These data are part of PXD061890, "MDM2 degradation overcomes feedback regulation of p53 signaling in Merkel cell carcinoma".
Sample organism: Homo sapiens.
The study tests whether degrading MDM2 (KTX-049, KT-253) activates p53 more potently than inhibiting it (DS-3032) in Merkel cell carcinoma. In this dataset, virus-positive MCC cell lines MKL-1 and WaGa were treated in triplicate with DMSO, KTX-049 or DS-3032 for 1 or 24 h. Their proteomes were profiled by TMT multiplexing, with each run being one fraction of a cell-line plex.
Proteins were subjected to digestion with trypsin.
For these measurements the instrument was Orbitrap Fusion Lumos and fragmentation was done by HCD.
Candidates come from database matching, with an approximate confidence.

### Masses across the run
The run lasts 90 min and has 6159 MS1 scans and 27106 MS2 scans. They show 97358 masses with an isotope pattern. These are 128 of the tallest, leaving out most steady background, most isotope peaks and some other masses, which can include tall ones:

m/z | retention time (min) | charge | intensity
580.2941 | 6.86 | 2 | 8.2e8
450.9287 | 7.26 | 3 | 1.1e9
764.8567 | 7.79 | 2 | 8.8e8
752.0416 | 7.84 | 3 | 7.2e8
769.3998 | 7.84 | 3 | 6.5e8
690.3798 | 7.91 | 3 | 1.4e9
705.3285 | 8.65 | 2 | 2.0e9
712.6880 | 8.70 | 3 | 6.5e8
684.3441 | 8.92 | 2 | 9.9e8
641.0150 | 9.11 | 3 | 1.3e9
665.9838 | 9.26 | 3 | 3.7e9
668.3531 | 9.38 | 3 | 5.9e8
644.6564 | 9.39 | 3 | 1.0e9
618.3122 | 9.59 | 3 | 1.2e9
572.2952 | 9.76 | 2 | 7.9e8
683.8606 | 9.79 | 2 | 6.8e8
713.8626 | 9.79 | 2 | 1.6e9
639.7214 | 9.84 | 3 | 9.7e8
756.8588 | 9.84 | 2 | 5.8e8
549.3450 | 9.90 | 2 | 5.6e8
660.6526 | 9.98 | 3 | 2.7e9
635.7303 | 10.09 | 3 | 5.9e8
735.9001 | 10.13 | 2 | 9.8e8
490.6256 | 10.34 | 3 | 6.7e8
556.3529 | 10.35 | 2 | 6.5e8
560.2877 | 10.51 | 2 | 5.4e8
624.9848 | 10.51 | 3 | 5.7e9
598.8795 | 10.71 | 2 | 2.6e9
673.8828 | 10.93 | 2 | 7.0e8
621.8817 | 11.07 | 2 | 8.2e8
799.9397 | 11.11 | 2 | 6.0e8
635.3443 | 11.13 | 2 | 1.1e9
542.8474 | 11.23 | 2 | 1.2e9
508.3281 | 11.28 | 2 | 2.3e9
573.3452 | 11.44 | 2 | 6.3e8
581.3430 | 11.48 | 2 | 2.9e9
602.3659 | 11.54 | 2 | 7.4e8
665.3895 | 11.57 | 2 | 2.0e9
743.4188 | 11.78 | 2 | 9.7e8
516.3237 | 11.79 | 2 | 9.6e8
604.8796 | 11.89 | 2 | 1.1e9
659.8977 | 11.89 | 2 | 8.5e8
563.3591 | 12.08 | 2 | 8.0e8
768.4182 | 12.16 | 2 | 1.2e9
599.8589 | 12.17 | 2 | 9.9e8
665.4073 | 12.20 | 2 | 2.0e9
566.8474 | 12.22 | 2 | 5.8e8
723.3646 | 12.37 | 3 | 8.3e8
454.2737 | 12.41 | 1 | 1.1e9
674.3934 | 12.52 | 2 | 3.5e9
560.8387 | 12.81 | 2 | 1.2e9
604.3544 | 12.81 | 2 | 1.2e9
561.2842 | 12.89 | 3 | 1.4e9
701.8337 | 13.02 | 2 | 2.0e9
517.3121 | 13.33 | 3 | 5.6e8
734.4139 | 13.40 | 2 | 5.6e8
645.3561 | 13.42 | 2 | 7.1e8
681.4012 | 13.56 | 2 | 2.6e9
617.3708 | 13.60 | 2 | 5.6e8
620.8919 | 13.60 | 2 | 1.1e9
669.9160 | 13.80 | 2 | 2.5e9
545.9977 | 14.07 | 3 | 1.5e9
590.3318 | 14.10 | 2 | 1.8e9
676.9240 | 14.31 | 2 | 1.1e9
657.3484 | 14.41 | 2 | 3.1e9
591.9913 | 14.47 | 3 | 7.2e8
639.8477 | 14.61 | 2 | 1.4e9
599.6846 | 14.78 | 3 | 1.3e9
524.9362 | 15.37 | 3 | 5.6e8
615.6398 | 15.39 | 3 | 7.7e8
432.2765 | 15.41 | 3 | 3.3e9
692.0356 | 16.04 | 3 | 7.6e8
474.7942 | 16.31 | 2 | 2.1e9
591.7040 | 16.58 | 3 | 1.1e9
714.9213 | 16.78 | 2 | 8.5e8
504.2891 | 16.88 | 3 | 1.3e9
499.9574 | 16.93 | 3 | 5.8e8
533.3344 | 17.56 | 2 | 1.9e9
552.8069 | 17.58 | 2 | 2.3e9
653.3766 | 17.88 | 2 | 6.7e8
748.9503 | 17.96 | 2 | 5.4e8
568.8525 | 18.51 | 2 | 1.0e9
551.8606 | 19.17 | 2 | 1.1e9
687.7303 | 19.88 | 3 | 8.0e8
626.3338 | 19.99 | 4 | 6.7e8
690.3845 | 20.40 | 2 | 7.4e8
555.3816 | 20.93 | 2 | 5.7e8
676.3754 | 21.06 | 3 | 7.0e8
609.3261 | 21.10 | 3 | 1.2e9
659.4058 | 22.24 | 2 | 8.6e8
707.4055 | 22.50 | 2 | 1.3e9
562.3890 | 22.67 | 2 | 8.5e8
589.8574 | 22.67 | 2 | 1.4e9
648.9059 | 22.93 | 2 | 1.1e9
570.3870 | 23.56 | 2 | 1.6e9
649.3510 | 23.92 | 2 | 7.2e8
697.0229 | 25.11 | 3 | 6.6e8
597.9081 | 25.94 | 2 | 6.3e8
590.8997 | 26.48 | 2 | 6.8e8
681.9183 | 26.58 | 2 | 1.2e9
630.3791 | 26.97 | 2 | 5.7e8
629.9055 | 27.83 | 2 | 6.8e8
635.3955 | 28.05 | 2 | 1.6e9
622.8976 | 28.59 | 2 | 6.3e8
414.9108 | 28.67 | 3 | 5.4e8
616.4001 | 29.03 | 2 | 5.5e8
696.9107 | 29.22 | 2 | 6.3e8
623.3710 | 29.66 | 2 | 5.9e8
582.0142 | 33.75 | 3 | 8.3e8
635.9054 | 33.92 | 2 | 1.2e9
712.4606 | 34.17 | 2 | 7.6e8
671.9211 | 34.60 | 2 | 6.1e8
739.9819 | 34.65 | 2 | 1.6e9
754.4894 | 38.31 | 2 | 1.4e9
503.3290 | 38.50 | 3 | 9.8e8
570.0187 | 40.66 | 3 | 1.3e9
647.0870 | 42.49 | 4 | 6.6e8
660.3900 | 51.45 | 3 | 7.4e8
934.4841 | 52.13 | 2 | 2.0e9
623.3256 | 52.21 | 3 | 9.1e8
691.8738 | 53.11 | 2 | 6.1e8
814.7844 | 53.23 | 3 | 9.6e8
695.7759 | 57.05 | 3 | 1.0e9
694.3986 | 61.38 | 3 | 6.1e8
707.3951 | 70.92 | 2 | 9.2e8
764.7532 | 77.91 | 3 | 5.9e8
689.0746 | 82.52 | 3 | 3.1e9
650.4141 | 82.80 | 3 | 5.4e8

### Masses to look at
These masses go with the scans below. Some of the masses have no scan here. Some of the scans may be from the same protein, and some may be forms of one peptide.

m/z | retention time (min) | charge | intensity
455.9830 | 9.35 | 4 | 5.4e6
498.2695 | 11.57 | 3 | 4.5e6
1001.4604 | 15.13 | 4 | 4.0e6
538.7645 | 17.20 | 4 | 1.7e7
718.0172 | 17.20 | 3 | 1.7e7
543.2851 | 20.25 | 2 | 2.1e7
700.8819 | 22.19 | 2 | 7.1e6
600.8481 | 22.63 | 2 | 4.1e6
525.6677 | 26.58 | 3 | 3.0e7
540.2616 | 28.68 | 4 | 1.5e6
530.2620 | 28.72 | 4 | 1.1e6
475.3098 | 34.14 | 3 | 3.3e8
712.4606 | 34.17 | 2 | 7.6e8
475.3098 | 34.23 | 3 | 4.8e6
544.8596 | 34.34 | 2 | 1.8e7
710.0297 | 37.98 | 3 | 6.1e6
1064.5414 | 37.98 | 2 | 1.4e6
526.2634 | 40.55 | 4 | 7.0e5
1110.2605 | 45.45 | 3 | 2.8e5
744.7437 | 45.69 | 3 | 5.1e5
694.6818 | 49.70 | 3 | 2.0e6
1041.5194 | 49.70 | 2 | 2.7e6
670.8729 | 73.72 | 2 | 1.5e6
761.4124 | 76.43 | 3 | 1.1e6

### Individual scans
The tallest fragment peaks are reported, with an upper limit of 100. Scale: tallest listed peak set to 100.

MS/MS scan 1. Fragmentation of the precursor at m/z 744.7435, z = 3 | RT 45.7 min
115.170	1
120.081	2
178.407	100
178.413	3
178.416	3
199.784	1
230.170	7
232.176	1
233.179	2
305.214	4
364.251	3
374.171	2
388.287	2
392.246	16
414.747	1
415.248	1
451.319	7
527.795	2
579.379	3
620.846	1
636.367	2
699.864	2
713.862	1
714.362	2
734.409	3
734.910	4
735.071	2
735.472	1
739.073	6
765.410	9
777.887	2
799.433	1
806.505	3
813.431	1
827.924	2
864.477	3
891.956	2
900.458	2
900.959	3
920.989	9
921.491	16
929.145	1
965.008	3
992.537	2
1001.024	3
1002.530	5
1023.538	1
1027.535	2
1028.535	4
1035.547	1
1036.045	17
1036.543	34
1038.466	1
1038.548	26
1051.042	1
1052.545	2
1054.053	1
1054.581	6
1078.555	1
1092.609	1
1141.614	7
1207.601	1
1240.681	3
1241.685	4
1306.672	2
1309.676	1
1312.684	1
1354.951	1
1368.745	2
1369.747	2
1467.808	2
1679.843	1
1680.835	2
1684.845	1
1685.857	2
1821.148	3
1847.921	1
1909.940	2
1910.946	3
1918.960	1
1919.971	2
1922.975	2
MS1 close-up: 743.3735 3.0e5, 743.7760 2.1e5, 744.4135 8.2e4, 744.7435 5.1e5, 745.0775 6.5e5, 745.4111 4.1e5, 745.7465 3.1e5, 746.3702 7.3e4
Top candidate: [+304.2071]-SPFEVQVSPEAGVQK[+304.2071] with a sodium ion in place of a proton (+21.982 Da) (unlocalised)
P(correct): 0.90
Source protein: Filamin-C (FLNC, Q14315)
Assignments: immonium F (120.081) | whole tag (305.214) | a1 (364.251) | internal-PFE (374.171) | b1 (392.246) | y1 (451.319) | y7 2+ (527.795) | y2 (579.379) | y9 2+ (620.846) | b3 (636.367) | y11 2+ (734.409) | y11 2+ iso1 (734.910) | y4 (735.472) | precursor-NH3 3+ (739.073) | b4 (765.410) | y5 (806.505) | b5 (864.477) | y14 2+ (920.989) | y14 2+ iso1 (921.491) | b6 (992.537) | y7 (1054.581) | y8 (1141.614) | y9 (1240.681) | y9 iso1 (1241.685) | y10 (1368.745) | y10 iso1 (1369.747) | y11 (1467.808)

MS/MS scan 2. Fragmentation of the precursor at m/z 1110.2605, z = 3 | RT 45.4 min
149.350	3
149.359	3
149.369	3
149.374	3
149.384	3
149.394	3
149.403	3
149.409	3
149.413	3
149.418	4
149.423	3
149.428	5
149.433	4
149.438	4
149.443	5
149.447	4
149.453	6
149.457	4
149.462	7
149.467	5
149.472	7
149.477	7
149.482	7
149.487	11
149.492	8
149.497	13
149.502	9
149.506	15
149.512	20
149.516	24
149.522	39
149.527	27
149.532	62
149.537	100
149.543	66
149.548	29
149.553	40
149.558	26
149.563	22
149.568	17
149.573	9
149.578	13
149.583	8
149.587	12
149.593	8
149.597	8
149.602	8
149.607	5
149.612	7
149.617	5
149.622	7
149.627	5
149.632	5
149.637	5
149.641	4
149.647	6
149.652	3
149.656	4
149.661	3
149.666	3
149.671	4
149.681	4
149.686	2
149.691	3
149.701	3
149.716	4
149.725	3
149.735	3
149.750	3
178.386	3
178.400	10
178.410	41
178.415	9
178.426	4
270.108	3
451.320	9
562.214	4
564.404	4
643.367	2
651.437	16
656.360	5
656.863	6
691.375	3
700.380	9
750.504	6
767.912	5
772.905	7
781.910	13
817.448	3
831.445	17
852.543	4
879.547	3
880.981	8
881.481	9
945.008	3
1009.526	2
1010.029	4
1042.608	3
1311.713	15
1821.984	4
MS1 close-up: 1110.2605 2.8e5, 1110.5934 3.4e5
Top candidate: [+304.2071]-K[+304.2071]DGSC[+57.0215]GVSYVVQEPGDYEVSIK[+304.2071]
P(correct): 0.90
Source protein: Filamin-C (FLNC, Q14315)
Assignments: y1 (451.320) | y2 (564.404) | y3 (651.437) | y9 2+ (656.360) | b7 2+ (656.863) | b8-H2O 2+ (691.375) | b8 2+ (700.380) | y4 (750.504) | b9-H2O 2+ (772.905) | b9 2+ (781.910) | b10 2+ (831.445) | b2 (852.543) | y5 (879.547) | b11 2+ (880.981) | b11 2+ iso1 (881.481) | b12 2+ (945.008) | b13 2+ (1009.526) | b13 2+ iso1 (1010.029) | y6 (1042.608) | y9 (1311.713)

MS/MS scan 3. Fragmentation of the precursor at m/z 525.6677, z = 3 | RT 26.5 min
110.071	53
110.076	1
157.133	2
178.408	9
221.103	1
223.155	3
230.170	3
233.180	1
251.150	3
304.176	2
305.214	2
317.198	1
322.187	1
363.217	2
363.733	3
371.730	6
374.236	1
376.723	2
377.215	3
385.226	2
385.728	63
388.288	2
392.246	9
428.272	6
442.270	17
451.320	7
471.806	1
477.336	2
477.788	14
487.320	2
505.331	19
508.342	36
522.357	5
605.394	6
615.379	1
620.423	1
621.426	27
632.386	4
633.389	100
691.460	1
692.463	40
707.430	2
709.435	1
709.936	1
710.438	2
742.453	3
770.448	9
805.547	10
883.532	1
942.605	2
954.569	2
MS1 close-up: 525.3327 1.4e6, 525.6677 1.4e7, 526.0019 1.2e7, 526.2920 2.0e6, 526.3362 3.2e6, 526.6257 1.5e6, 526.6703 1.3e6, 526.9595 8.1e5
Top candidate: [+304.2071]-SIQHLALGK[+304.2071]
P(correct): 0.99
Source protein: F-actin-uncapping protein LRRC16A (CARMIL1, Q5VZK9)
Assignments: immonium H (110.071) | internal-HL-CO (223.155) | internal-HL (251.150) | whole tag (305.214) | internal-HLA (322.187) | b4-H2O 2+ (376.723) | b4-NH3 2+ (377.215) | b4 2+ (385.728) | b1 (392.246) | b5 2+ (442.270) | y1 (451.320) | y6 2+ (471.806) | a2 (477.336) | b6 2+ (477.788) | b2-H2O (487.320) | b2 (505.331) | y2 (508.342) | a3 (605.394) | b3-H2O (615.379) | y3 (621.426) | b3 (633.389) | y4 (692.463) | a4 (742.453) | b4 (770.448) | y5 (805.547) | b5 (883.532) | y6 (942.605) | b6 (954.569)

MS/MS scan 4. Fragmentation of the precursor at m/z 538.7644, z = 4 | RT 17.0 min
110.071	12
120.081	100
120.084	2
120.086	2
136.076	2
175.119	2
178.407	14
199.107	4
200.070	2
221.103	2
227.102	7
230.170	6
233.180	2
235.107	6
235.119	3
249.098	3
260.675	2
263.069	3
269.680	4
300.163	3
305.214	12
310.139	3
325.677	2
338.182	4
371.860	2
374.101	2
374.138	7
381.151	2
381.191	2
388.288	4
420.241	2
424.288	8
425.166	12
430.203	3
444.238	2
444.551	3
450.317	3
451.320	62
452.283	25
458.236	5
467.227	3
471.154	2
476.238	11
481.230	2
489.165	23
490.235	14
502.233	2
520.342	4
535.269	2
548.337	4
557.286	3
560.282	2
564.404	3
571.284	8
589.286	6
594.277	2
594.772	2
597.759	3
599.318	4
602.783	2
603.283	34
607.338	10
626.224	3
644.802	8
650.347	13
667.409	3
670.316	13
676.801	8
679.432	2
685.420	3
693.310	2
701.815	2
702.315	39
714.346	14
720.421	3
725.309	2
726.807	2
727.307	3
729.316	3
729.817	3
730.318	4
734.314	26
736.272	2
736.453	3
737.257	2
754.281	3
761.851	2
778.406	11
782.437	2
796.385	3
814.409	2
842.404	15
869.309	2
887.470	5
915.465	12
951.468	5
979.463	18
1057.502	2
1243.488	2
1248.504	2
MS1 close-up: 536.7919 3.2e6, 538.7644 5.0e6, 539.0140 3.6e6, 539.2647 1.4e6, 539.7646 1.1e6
Top candidate: [+304.2071]-FM[+15.9949]DQHPEM[+15.9949]DFSK[+304.2071]
P(correct): 0.99
Source protein: Nuclear migration protein nudC (NUDC, Q9Y266)
Assignments: immonium H (110.071) | immonium F (120.081) | internal-PE-CO (199.107) | internal-PE (227.102) | internal-FS (235.107) | internal-HP (235.119) | y2-H2O 2+ (260.675) | internal-M[+15.9949]D (263.069) | y2 2+ (269.680) | whole tag (305.214) | internal-PEM[+15.9949] (374.138) | internal-DQH (381.151) | a1 (424.288) | y1 (451.320) | b1 (452.283) | b5-H2O 2+ (481.230) | internal-PEM[+15.9949]D (489.165) | b5 2+ (490.235) | y2-H2O (520.342) | b7-H2O 2+ (594.277) | b7-NH3 2+ (594.772) | b2 (599.318) | b7 2+ (603.283) | b3-CH4SO (650.347) | y3-H2O (667.409) | b8 2+ (676.801) | y3 (685.420) | b3 (714.346) | b9-H2O 2+ (725.309) | b9 2+ (734.314) | b4-CH4SO (778.406) | y4-H2O (782.437) | a4 (814.409) | b4 (842.404) | b5-CH4SO (915.465) | a5 (951.468) | b5 (979.463)

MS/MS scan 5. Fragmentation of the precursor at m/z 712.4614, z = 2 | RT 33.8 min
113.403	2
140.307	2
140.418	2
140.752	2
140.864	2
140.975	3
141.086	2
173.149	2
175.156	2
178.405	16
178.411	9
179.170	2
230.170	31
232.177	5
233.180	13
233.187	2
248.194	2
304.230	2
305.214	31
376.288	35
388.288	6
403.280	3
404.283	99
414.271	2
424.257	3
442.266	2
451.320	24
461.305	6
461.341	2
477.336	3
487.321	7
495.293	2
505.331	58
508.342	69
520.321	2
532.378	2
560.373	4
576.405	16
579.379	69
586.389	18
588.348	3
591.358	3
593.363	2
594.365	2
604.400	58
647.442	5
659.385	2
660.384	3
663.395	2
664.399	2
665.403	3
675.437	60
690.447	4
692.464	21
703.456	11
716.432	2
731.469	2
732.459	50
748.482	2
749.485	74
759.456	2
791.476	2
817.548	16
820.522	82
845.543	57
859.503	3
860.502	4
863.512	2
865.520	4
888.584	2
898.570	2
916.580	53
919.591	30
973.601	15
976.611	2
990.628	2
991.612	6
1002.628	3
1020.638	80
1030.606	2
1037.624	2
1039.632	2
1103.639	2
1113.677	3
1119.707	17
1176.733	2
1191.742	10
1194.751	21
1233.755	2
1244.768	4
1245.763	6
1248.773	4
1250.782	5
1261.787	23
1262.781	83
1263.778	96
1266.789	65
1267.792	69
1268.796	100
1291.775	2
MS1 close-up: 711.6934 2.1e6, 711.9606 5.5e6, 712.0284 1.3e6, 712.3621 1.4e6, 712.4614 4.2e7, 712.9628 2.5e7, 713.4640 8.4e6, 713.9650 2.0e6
Top candidate: [+304.2071]-VTVAGLAGK[+304.2071]
P(correct): 0.99
Source protein: Parkinson disease protein 7 (PARK7, Q99497)
Assignments: whole tag (305.214) | a1 (376.288) | b1 (404.283) | y1 (451.320) | a2 (477.336) | b2-H2O (487.321) | b2 (505.331) | y2 (508.342) | a3 (576.405) | y3 (579.379) | b3-H2O (586.389) | b3 (604.400) | a4 (647.442) | b4 (675.437) | y4 (692.464) | precursor-H2O 2+ (703.456) | b5 (732.459) | y5 (749.485) | a6 (817.548) | y6 (820.522) | b6 (845.543) | a7 (888.584) | b7-H2O (898.570) | b7 (916.580) | y7 (919.591) | b8 (973.601) | y8-H2O (1002.628) | y8 (1020.638)

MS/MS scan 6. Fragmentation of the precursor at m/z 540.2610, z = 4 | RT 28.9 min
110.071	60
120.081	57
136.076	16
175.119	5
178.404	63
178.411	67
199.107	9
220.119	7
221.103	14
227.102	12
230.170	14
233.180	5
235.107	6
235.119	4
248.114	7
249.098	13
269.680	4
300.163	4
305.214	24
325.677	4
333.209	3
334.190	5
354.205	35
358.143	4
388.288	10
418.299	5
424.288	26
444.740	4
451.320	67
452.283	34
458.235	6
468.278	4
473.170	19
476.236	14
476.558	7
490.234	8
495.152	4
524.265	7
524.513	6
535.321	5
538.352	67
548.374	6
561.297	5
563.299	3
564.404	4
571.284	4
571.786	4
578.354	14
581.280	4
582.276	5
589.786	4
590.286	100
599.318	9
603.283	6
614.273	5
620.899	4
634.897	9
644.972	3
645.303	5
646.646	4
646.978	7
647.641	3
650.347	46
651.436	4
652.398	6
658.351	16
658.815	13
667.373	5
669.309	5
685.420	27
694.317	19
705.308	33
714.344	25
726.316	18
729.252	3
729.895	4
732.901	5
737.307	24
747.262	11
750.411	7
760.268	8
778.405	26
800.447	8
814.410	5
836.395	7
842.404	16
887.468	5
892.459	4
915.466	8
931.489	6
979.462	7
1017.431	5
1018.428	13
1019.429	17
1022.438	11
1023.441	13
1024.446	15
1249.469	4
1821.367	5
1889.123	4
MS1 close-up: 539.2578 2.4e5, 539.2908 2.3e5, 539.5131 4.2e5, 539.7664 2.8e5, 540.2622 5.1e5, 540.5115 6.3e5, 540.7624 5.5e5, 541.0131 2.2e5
Relative to scan 4, this peptide measures about 5.99 Da heavier. Shared peaks include scan 4's b2, b3, b4, b5, b5 2+, y1, y2 2+ and y3. Moved by the same mass, divided by the ion's charge: that scan's b9 2+ to 737.307.
Top candidate: [+304.2071]-FM[+15.9949]DQHPEMDFSK[+304.2071] and a sodium ion in place of a proton (+21.982 Da), position not fixed by the fragments
P(correct): 0.90
Source protein: Nuclear migration protein nudC (NUDC, Q9Y266)
Assignments: immonium H (110.071) | immonium F (120.081) | internal-FS (235.107) | internal-HP (235.119) | y2 2+ (269.680) | whole tag (305.214) | a1 (424.288) | y1 (451.320) | b1 (452.283) | b5 2+ (490.234) | internal-PE[+21.9819]MD (495.152) | b2-CH4SO (535.321) | y2 (538.352) | y7-H2O 2+ (581.280) | y7 2+ (590.286) | b2 (599.318) | b7 2+ (614.273) | b3-CH4SO (650.347) | y8 2+ (658.815) | y3 (685.420) | b3 (714.344) | internal-PE[+21.9819]MDFS (729.252) | b9 2+ (737.307) | b4-CH4SO (778.405) | y4 (800.447) | a4 (814.410) | b4 (842.404) | b5-CH4SO (915.466) | y5 (931.489) | b5 (979.462)

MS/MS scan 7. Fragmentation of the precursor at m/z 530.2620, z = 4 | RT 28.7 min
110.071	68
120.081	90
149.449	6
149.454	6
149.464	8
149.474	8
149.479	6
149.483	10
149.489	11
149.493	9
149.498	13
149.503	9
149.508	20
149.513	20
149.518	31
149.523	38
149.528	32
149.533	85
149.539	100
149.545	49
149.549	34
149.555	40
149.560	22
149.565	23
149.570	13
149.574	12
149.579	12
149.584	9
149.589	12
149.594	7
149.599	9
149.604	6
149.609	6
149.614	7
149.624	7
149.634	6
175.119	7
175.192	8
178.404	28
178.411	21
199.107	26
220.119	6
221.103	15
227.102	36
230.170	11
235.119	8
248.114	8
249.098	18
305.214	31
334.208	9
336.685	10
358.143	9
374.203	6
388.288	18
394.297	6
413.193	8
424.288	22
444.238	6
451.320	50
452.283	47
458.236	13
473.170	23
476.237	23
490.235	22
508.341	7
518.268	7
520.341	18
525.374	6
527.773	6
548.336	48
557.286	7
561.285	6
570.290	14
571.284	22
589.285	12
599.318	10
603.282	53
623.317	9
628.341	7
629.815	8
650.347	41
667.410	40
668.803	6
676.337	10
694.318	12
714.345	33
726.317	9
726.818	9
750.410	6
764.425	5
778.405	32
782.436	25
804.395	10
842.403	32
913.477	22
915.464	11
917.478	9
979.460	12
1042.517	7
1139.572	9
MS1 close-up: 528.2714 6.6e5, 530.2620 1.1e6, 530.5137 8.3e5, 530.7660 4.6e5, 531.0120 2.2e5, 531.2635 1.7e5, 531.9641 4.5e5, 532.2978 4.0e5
Compared with scan 4, this peptide measures about 34.01 Da lighter. Recurring here: scan 4's b1, b2, b3, b4, b5, b5 2+, b7 2+ and y1.
Top candidate: [+304.2071]-FM[+15.9949]DQHPEMDFS[-18.0106]K[+304.2071]
P(correct): 0.90
Source protein: Nuclear migration protein nudC (NUDC, Q9Y266)
Assignments: immonium H (110.071) | immonium F (120.081) | whole tag (305.214) | y3 2+ (334.208) | internal-PEM (358.143) | a1 (424.288) | y1 (451.320) | b1 (452.283) | internal-PEMD (473.170) | b5 2+ (490.235) | y2 (520.341) | y7-H2O 2+ (561.285) | y7 2+ (570.290) | b2 (599.318) | b7 2+ (603.282) | y8-H2O 2+ (629.815) | b3-CH4SO (650.347) | y3 (667.410) | b8 2+ (668.803) | b3 (714.345) | b9 2+ (726.317) | b9 2+ iso1 (726.818) | y4-H2O (764.425) | b4-CH4SO (778.405) | y4 (782.436) | b4 (842.403) | y5 (913.477) | b5-CH4SO (915.464) | b5 (979.460) | y6 (1042.517) | y7 (1139.572)

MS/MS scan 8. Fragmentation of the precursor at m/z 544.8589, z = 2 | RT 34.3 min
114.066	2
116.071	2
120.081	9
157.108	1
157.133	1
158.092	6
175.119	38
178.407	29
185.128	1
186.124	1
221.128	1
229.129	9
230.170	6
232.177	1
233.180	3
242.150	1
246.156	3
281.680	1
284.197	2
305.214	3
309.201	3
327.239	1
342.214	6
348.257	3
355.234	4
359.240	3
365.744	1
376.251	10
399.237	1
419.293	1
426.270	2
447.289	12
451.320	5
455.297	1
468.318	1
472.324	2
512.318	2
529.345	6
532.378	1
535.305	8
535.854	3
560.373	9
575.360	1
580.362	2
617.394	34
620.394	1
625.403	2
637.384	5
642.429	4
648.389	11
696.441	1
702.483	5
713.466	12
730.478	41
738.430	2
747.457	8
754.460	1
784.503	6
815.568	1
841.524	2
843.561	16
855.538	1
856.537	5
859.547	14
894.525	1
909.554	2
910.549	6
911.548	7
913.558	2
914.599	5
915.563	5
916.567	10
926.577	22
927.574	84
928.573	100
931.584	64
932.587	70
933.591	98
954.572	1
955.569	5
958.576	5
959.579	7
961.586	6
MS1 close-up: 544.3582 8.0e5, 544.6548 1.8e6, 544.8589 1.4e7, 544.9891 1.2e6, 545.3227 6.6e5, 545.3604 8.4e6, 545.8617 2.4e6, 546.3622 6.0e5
Top candidate: [+304.2071]-AAIGLLAR
P(correct): 0.99
Source protein: Adenine phosphoribosyltransferase (APRT, P07741)
Assignments: y1-H2O (157.108) | y1-NH3 (158.092) | y1 (175.119) | y2-NH3 (229.129) | internal-AIG (242.150) | y2 (246.156) | internal-IGL (284.197) | whole tag (305.214) | y3-NH3 (342.214) | a1 (348.257) | internal-AIGL (355.234) | y3 (359.240) | b1 (376.251) | a2 (419.293) | b2 (447.289) | y4-NH3 (455.297) | y4 (472.324) | y5-NH3 (512.318) | y5 (529.345) | a3 (532.378) | precursor-H2O 2+ (535.854) | b3 (560.373) | b4 (617.394) | y6-NH3 (625.403) | y6 (642.429) | y7-NH3 (696.441) | a5 (702.483) | y7 (713.466) | b5 (730.478) | a6 (815.568) | b6 (843.561) | b7 (914.599)
Apparently also in the isolation window: [+304.2071]-TEIVFTGEK[+304.2071]/3 at m/z 544.66, with y1 (451.320) | b2 (535.305) | y2 (580.362) | y3 (637.384) | b3 (648.389) | y4 (738.430) | b4 (747.457) | b5 (894.525)

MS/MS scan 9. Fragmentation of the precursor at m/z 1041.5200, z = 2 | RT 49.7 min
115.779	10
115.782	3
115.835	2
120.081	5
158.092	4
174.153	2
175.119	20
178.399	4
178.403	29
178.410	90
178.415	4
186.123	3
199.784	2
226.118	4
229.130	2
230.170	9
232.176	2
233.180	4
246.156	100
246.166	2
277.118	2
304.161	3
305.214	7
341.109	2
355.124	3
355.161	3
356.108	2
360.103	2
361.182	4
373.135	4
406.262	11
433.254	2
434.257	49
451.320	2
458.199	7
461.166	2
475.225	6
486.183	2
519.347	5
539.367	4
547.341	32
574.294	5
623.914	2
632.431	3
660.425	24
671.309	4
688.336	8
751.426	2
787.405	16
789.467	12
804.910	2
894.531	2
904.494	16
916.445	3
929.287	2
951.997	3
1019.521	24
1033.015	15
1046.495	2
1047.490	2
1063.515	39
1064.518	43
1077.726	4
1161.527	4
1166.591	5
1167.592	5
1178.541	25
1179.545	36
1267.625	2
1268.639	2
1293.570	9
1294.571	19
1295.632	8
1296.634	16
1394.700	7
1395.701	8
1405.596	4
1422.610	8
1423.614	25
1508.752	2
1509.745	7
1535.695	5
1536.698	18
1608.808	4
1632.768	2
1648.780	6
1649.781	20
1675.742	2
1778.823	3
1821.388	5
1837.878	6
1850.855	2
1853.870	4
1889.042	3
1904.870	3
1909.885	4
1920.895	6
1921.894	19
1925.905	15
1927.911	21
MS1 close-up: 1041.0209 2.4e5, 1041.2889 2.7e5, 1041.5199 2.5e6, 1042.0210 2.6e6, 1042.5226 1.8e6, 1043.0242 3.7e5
Top candidate: [+304.2071]-ELIEDDFEVNVNDAR
P(correct): 0.99
Source protein: ESF1 homolog (ESF1, Q9H501)
Assignments: immonium F (120.081) | y1-NH3 (158.092) | y1 (175.119) | y2-NH3 (229.130) | y2 (246.156) | internal-FE (277.118) | whole tag (305.214) | internal-EDD (360.103) | y3 (361.182) | a1 (406.262) | b1 (434.257) | y4-NH3 (458.199) | y4 (475.225) | a2 (519.347) | b2 (547.341) | y5 (574.294) | a3 (632.431) | b3 (660.425) | y6-NH3 (671.309) | y6 (688.336) | y7 (787.405) | b4 (789.467) | b5 (904.494) | y8 (916.445) | b6 (1019.521) | y9-NH3 (1046.495) | y9-NH3 iso1 (1047.490) | y9 (1063.515) | y9 iso1 (1064.518) | b7 (1166.591) | b7 iso1 (1167.592) | y10 (1178.541) | y10 iso1 (1179.545) | y11 (1293.570) | b8 (1295.632) | b9 (1394.700) | b9 iso1 (1395.701) | y12-NH3 (1405.596) | y12 (1422.610) | b10 (1508.752) | y13 (1535.695) | y14 (1648.780)

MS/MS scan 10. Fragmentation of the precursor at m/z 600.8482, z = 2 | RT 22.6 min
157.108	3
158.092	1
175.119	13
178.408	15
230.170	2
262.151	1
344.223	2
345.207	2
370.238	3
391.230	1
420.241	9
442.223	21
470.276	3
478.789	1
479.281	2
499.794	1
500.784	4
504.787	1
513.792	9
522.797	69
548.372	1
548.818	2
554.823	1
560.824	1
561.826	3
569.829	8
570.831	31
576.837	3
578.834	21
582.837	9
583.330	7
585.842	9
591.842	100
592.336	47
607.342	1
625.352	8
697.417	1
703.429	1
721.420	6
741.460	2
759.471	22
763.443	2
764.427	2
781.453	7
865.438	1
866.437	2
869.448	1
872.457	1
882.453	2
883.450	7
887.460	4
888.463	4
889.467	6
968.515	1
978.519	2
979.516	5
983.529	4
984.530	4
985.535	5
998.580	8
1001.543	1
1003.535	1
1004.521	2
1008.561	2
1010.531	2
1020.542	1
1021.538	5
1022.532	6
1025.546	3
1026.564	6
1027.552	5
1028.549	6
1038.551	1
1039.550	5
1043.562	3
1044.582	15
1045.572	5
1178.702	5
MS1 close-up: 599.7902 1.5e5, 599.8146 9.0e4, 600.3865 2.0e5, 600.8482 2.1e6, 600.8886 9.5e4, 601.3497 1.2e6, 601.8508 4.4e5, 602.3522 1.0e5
Top candidate: unknown

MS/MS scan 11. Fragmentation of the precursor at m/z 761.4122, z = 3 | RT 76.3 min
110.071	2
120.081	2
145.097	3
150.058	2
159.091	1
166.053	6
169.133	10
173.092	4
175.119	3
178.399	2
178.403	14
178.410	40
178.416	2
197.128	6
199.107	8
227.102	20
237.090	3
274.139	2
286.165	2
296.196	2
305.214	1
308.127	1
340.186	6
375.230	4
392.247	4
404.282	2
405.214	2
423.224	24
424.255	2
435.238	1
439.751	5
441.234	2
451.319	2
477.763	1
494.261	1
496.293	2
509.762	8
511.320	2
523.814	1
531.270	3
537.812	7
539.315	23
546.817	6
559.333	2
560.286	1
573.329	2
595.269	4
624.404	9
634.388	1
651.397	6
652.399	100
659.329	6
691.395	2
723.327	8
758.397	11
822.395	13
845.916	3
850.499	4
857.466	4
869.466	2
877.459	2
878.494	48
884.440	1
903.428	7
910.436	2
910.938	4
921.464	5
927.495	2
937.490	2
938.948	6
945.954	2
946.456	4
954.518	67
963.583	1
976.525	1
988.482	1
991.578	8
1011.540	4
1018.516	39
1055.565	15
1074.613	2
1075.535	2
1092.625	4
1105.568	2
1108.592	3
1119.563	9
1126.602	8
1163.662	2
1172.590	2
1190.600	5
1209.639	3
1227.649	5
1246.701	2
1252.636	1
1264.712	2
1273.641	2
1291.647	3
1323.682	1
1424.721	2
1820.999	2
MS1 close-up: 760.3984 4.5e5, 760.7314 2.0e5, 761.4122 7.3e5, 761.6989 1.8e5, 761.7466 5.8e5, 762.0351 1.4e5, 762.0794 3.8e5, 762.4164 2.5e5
Top candidate: [+304.2071]-SFLPELTATPVVQC[+57.0215]M[+15.9949]LR
P(correct): 0.99
Source protein: Armadillo repeat-containing protein 7 (ARMC7, Q9H6L4)
Assignments: immonium F (120.081) | internal-TA-CO (145.097) | internal-PV-CO (169.133) | internal-TA (173.092) | y1 (175.119) | internal-PV (197.128) | internal-TP (199.107) | internal-PE (227.102) | internal-TAT (274.139) | internal-PVV (296.196) | whole tag (305.214) | internal-LPE (340.186) | b1 (392.247) | internal-PVVQ (424.255) | y3 (435.238) | internal-PELT (441.234) | y8-CH4SO 2+ (477.763) | y8 2+ (509.762) | a2 (511.320) | y4-CH4SO (531.270) | b2 (539.315) | y9 2+ (560.286) | y4 (595.269) | a3 (624.404) | b3-H2O (634.388) | b3 (652.399) | y5-CH4SO (659.329) | y5 (723.327) | y6-CH4SO (758.397) | y6 (822.395) | a5 (850.499) | y7-CH4SO (857.466) | b5 (878.494) | y7 (921.464) | y8-CH4SO (954.518) | a6 (963.583) | b6 (991.578) | y8 (1018.516) | y9-CH4SO (1055.565) | b7-H2O (1074.613) | b7 (1092.625) | y9 (1119.563) | y10-CH4SO (1126.602) | b8 (1163.662) | y10-H2O (1172.590) | y10 (1190.600) | y11-CH4SO (1227.649) | b9-H2O (1246.701) | b9 (1264.712) | y11-H2O (1273.641) | y11 (1291.647)

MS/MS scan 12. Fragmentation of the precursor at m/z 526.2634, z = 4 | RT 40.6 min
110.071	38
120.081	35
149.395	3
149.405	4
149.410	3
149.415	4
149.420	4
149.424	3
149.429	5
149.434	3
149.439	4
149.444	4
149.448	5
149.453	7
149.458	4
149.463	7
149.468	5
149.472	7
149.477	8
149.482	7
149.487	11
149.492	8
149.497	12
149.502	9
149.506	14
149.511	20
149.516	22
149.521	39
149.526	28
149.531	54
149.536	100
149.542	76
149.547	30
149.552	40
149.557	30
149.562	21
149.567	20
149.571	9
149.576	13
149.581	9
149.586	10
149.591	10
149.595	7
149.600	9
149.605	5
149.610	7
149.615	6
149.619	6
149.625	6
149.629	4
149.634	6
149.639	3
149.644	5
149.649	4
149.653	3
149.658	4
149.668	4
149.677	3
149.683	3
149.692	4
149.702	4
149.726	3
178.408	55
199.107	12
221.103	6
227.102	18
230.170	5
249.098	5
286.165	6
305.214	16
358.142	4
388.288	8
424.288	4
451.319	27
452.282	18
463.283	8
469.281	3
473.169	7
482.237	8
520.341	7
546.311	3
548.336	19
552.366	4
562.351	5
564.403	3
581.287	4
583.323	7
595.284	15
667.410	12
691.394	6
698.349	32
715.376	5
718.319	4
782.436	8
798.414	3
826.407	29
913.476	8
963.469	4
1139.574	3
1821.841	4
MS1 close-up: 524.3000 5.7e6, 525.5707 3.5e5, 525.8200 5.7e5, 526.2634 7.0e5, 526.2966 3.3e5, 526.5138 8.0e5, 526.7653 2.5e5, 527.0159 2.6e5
Against scan 7, this peptide measures about 15.99 Da lighter. Shared peaks include scan 7's b1, y1, y2, y3, y4, y5 and y7. Moved by the same mass, divided by the ion's charge: that scan's b2 to 583.323, b3 to 698.349, b4 to 826.407, b5 to 963.469, b5 2+ to 482.237.
Top candidate: [+304.2071]-FMDQHPEMDFS[-18.0106]K[+304.2071]
P(correct): 0.90
Source protein: Nuclear migration protein nudC (NUDC, Q9Y266)
Assignments: immonium H (110.071) | immonium F (120.081) | whole tag (305.214) | internal-PEM (358.142) | a1 (424.288) | y1 (451.319) | b1 (452.282) | internal-PEMD (473.169) | b5 2+ (482.237) | y2 (520.341) | b2 (583.323) | b7 2+ (595.284) | y3 (667.410) | b3 (698.349) | b9 2+ (718.319) | y4 (782.436) | a4 (798.414) | b4 (826.407) | y5 (913.476) | b5 (963.469) | y7 (1139.574)

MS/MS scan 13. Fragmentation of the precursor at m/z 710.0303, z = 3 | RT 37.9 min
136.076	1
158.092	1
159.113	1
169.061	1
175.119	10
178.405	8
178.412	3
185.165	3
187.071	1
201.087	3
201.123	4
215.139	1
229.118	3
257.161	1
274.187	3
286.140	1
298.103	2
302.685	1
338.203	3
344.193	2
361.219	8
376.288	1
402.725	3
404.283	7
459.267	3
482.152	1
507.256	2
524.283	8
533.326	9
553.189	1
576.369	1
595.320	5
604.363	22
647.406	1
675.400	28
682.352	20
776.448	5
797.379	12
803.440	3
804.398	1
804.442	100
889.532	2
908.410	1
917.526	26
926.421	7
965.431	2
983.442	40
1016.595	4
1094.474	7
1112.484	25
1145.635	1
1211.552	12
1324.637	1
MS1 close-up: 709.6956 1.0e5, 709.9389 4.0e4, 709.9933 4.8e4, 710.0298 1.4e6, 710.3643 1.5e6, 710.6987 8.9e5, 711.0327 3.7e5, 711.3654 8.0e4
Top candidate: [+304.2071]-VEAAEIVEGEDSAYSVR
P(correct): 0.99
Source protein: Filamin-C (FLNC, Q14315)
Assignments: immonium Y (136.076) | y1-NH3 (158.092) | internal-EG-H2O (169.061) | y1 (175.119) | internal-EG (187.071) | internal-EA (201.087) | internal-VE-CO (201.123) | internal-VE (229.118) | y2-NH3 (257.161) | y2 (274.187) | internal-VEG (286.140) | y3-NH3 (344.193) | y3 (361.219) | a1 (376.288) | b1 (404.283) | y4-NH3 (507.256) | y4 (524.283) | b2 (533.326) | a3 (576.369) | y5 (595.320) | b3 (604.363) | a4 (647.406) | b4 (675.400) | y6 (682.352) | a5 (776.448) | y7 (797.379) | b5 (804.442) | a6 (889.532) | y8-H2O (908.410) | b6 (917.526) | y8 (926.421) | y9-H2O (965.431) | y9 (983.442) | b7 (1016.595) | y10-H2O (1094.474) | y10 (1112.484) | b8 (1145.635) | y11 (1211.552) | y12 (1324.637)

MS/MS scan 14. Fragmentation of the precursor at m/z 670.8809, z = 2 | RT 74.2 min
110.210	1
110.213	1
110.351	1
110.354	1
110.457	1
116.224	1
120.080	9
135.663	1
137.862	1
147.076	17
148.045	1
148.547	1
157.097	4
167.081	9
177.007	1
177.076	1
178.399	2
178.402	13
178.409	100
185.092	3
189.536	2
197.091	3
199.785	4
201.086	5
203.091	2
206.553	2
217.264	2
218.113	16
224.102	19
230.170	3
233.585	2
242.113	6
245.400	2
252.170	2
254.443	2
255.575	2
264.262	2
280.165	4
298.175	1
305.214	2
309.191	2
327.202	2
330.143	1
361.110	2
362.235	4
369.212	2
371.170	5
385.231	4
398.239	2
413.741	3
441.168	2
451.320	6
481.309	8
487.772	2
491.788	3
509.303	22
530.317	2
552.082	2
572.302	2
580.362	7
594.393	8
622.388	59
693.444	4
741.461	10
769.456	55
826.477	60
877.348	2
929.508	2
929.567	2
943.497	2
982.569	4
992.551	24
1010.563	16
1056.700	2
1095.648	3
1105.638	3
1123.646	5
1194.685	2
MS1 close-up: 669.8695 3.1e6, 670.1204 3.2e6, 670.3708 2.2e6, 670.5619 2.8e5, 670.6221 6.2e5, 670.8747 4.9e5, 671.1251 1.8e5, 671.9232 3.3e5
Top candidate: [+304.2071]-GFLFGPSLAQ
P(correct): 0.99
Source protein: Adenine phosphoribosyltransferase (APRT, P07741)
Assignments: immonium F (120.080) | y1 (147.076) | internal-PS-CO (157.097) | internal-PS-H2O (167.081) | internal-PS (185.092) | y2-NH3 (201.086) | y2 (218.113) | internal-GPS-H2O (224.102) | internal-GPS (242.113) | internal-PSL-H2O (280.165) | internal-PSL (298.175) | whole tag (305.214) | b1 (362.235) | internal-PSLA (369.212) | a2 (481.309) | b2 (509.303) | y6 (572.302) | a3 (594.393) | b3 (622.388) | a4 (741.461) | b4 (769.456) | b5 (826.477) | a7 (982.569) | b7-H2O (992.551) | b7 (1010.563) | a8 (1095.648) | b8-H2O (1105.638) | b8 (1123.646) | b9 (1194.685)

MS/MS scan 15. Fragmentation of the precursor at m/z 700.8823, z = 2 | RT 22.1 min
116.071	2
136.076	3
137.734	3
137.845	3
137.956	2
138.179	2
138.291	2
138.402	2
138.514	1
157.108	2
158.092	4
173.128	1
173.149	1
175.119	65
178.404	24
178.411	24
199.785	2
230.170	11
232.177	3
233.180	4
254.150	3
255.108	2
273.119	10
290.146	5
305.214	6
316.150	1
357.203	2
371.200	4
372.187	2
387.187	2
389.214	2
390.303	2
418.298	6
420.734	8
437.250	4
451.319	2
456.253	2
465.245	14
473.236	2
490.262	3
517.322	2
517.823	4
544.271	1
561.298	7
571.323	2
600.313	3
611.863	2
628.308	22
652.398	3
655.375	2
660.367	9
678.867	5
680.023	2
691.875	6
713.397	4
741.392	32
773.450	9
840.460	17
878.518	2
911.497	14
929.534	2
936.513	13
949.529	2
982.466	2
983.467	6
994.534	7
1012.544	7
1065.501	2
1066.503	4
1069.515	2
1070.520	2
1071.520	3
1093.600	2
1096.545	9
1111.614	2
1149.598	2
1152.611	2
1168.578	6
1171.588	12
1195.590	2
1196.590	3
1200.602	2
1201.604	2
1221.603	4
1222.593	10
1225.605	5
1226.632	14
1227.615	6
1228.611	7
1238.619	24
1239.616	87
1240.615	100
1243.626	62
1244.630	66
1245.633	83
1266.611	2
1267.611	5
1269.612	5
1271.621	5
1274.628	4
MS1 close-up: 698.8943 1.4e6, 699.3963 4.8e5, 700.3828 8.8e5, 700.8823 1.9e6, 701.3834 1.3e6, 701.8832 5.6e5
Top candidate: [+304.2071]-C[+57.0215]YIVATVDR
P(correct): 0.99
Source protein: rRNA-processing protein FCF1 homolog (FCF1, Q9Y324)
Assignments: immonium Y (136.076) | y1-H2O (157.108) | y1-NH3 (158.092) | y1 (175.119) | y2-NH3 (273.119) | y2 (290.146) | whole tag (305.214) | internal-TVD (316.150) | y3-H2O (371.200) | y3-NH3 (372.187) | internal-ATVD (387.187) | y3 (389.214) | a1 (437.250) | b1 (465.245) | y4-NH3 (473.236) | y4 (490.262) | y5-NH3 (544.271) | y5 (561.298) | a2 (600.313) | b2 (628.308) | y6 (660.367) | precursor-H2O 2+ (691.875) | a3 (713.397) | b3 (741.392) | y7 (773.450) | b4 (840.460) | b5 (911.497) | y8 (936.513) | b6-H2O (994.534) | b6 (1012.544) | b7-H2O (1093.600) | b7 (1111.614) | b8 (1226.632)

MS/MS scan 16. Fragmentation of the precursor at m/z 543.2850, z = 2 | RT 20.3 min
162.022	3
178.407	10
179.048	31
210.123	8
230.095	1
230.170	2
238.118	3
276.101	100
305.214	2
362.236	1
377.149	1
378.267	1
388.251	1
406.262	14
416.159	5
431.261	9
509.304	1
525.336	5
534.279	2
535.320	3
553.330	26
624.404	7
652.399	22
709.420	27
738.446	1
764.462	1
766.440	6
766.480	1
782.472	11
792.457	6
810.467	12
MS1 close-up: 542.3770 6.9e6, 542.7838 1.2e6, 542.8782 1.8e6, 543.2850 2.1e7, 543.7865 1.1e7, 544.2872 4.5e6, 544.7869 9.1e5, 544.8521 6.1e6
Top candidate: [+304.2071]-TFVGTPC[+57.0215]
P(correct): 0.99
Source protein: Serine/threonine-protein kinase OSR1 (OXSR1, O95747) (or a close relative)
Assignments: y1 (179.048) | y2 (276.101) | whole tag (305.214) | y3 (377.149) | a1 (378.267) | b1 (406.262) | y4-H2O (416.159) | a2 (525.336) | precursor-H2O 2+ (534.279) | b2-H2O (535.320) | b2 (553.330) | a3 (624.404) | b3 (652.399) | b4 (709.420) | a5 (782.472) | b5-H2O (792.457) | b5 (810.467)

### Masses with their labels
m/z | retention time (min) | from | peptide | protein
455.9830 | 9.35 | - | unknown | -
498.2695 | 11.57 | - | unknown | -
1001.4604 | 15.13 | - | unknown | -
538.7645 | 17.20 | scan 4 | [+304.2071]-FM[+15.9949]DQHPEM[+15.9949]DFSK[+304.2071] | NUDC
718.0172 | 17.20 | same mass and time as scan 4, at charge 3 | [+304.2071]-FM[+15.9949]DQHPEM[+15.9949]DFSK[+304.2071] | NUDC
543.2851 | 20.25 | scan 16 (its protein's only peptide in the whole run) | [+304.2071]-TFVGTPC[+57.0215] | OXSR1 (or a close relative) (rests on one peptide)
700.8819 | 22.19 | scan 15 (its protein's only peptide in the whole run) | [+304.2071]-C[+57.0215]YIVATVDR | FCF1 (rests on one peptide)
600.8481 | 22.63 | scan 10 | unknown | -
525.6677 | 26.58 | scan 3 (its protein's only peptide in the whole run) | [+304.2071]-SIQHLALGK[+304.2071] | CARMIL1 (rests on one peptide)
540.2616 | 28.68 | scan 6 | [+304.2071]-FM[+15.9949]DQHPEMDFSK[+304.2071] with a sodium ion in place of a proton (+21.982 Da); the site is not settled | NUDC
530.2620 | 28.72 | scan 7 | [+304.2071]-FM[+15.9949]DQHPEMDFS[-18.0106]K[+304.2071] | NUDC
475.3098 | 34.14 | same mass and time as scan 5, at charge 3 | [+304.2071]-VTVAGLAGK[+304.2071] | PARK7
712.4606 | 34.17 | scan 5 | [+304.2071]-VTVAGLAGK[+304.2071] | PARK7
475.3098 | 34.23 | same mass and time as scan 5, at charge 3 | [+304.2071]-VTVAGLAGK[+304.2071] | PARK7
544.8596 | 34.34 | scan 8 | [+304.2071]-AAIGLLAR | APRT
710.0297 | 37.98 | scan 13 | [+304.2071]-VEAAEIVEGEDSAYSVR | FLNC
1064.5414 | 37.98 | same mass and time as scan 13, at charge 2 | [+304.2071]-VEAAEIVEGEDSAYSVR | FLNC
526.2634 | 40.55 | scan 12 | [+304.2071]-FMDQHPEMDFS[-18.0106]K[+304.2071] | NUDC
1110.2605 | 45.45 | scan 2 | [+304.2071]-K[+304.2071]DGSC[+57.0215]GVSYVVQEPGDYEVSIK[+304.2071] | FLNC
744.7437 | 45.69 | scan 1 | [+304.2071]-SPFEVQVSPEAGVQK[+304.2071] + a sodium ion in place of a proton (+21.982 Da) (site open) | FLNC
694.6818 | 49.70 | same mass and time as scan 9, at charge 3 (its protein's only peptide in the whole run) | [+304.2071]-ELIEDDFEVNVNDAR | ESF1 (rests on one peptide)
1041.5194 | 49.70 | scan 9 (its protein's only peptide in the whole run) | [+304.2071]-ELIEDDFEVNVNDAR | ESF1 (rests on one peptide)
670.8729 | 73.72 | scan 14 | [+304.2071]-GFLFGPSLAQ | APRT
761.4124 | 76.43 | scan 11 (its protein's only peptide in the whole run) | [+304.2071]-SFLPELTATPVVQC[+57.0215]M[+15.9949]LR | ARMC7 (rests on one peptide)

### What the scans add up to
- Scans 1, 2 and 13: 3 peptides of Filamin-C (FLNC, Q14315). These scans cover residues 559-573, 2261-2277 and 2365-2386 of its 2725 residues.
- Scans 8 and 14: 2 peptides of Adenine phosphoribosyltransferase (APRT, P07741). These scans cover residues 41-48 and 68-77 of its 180 residues.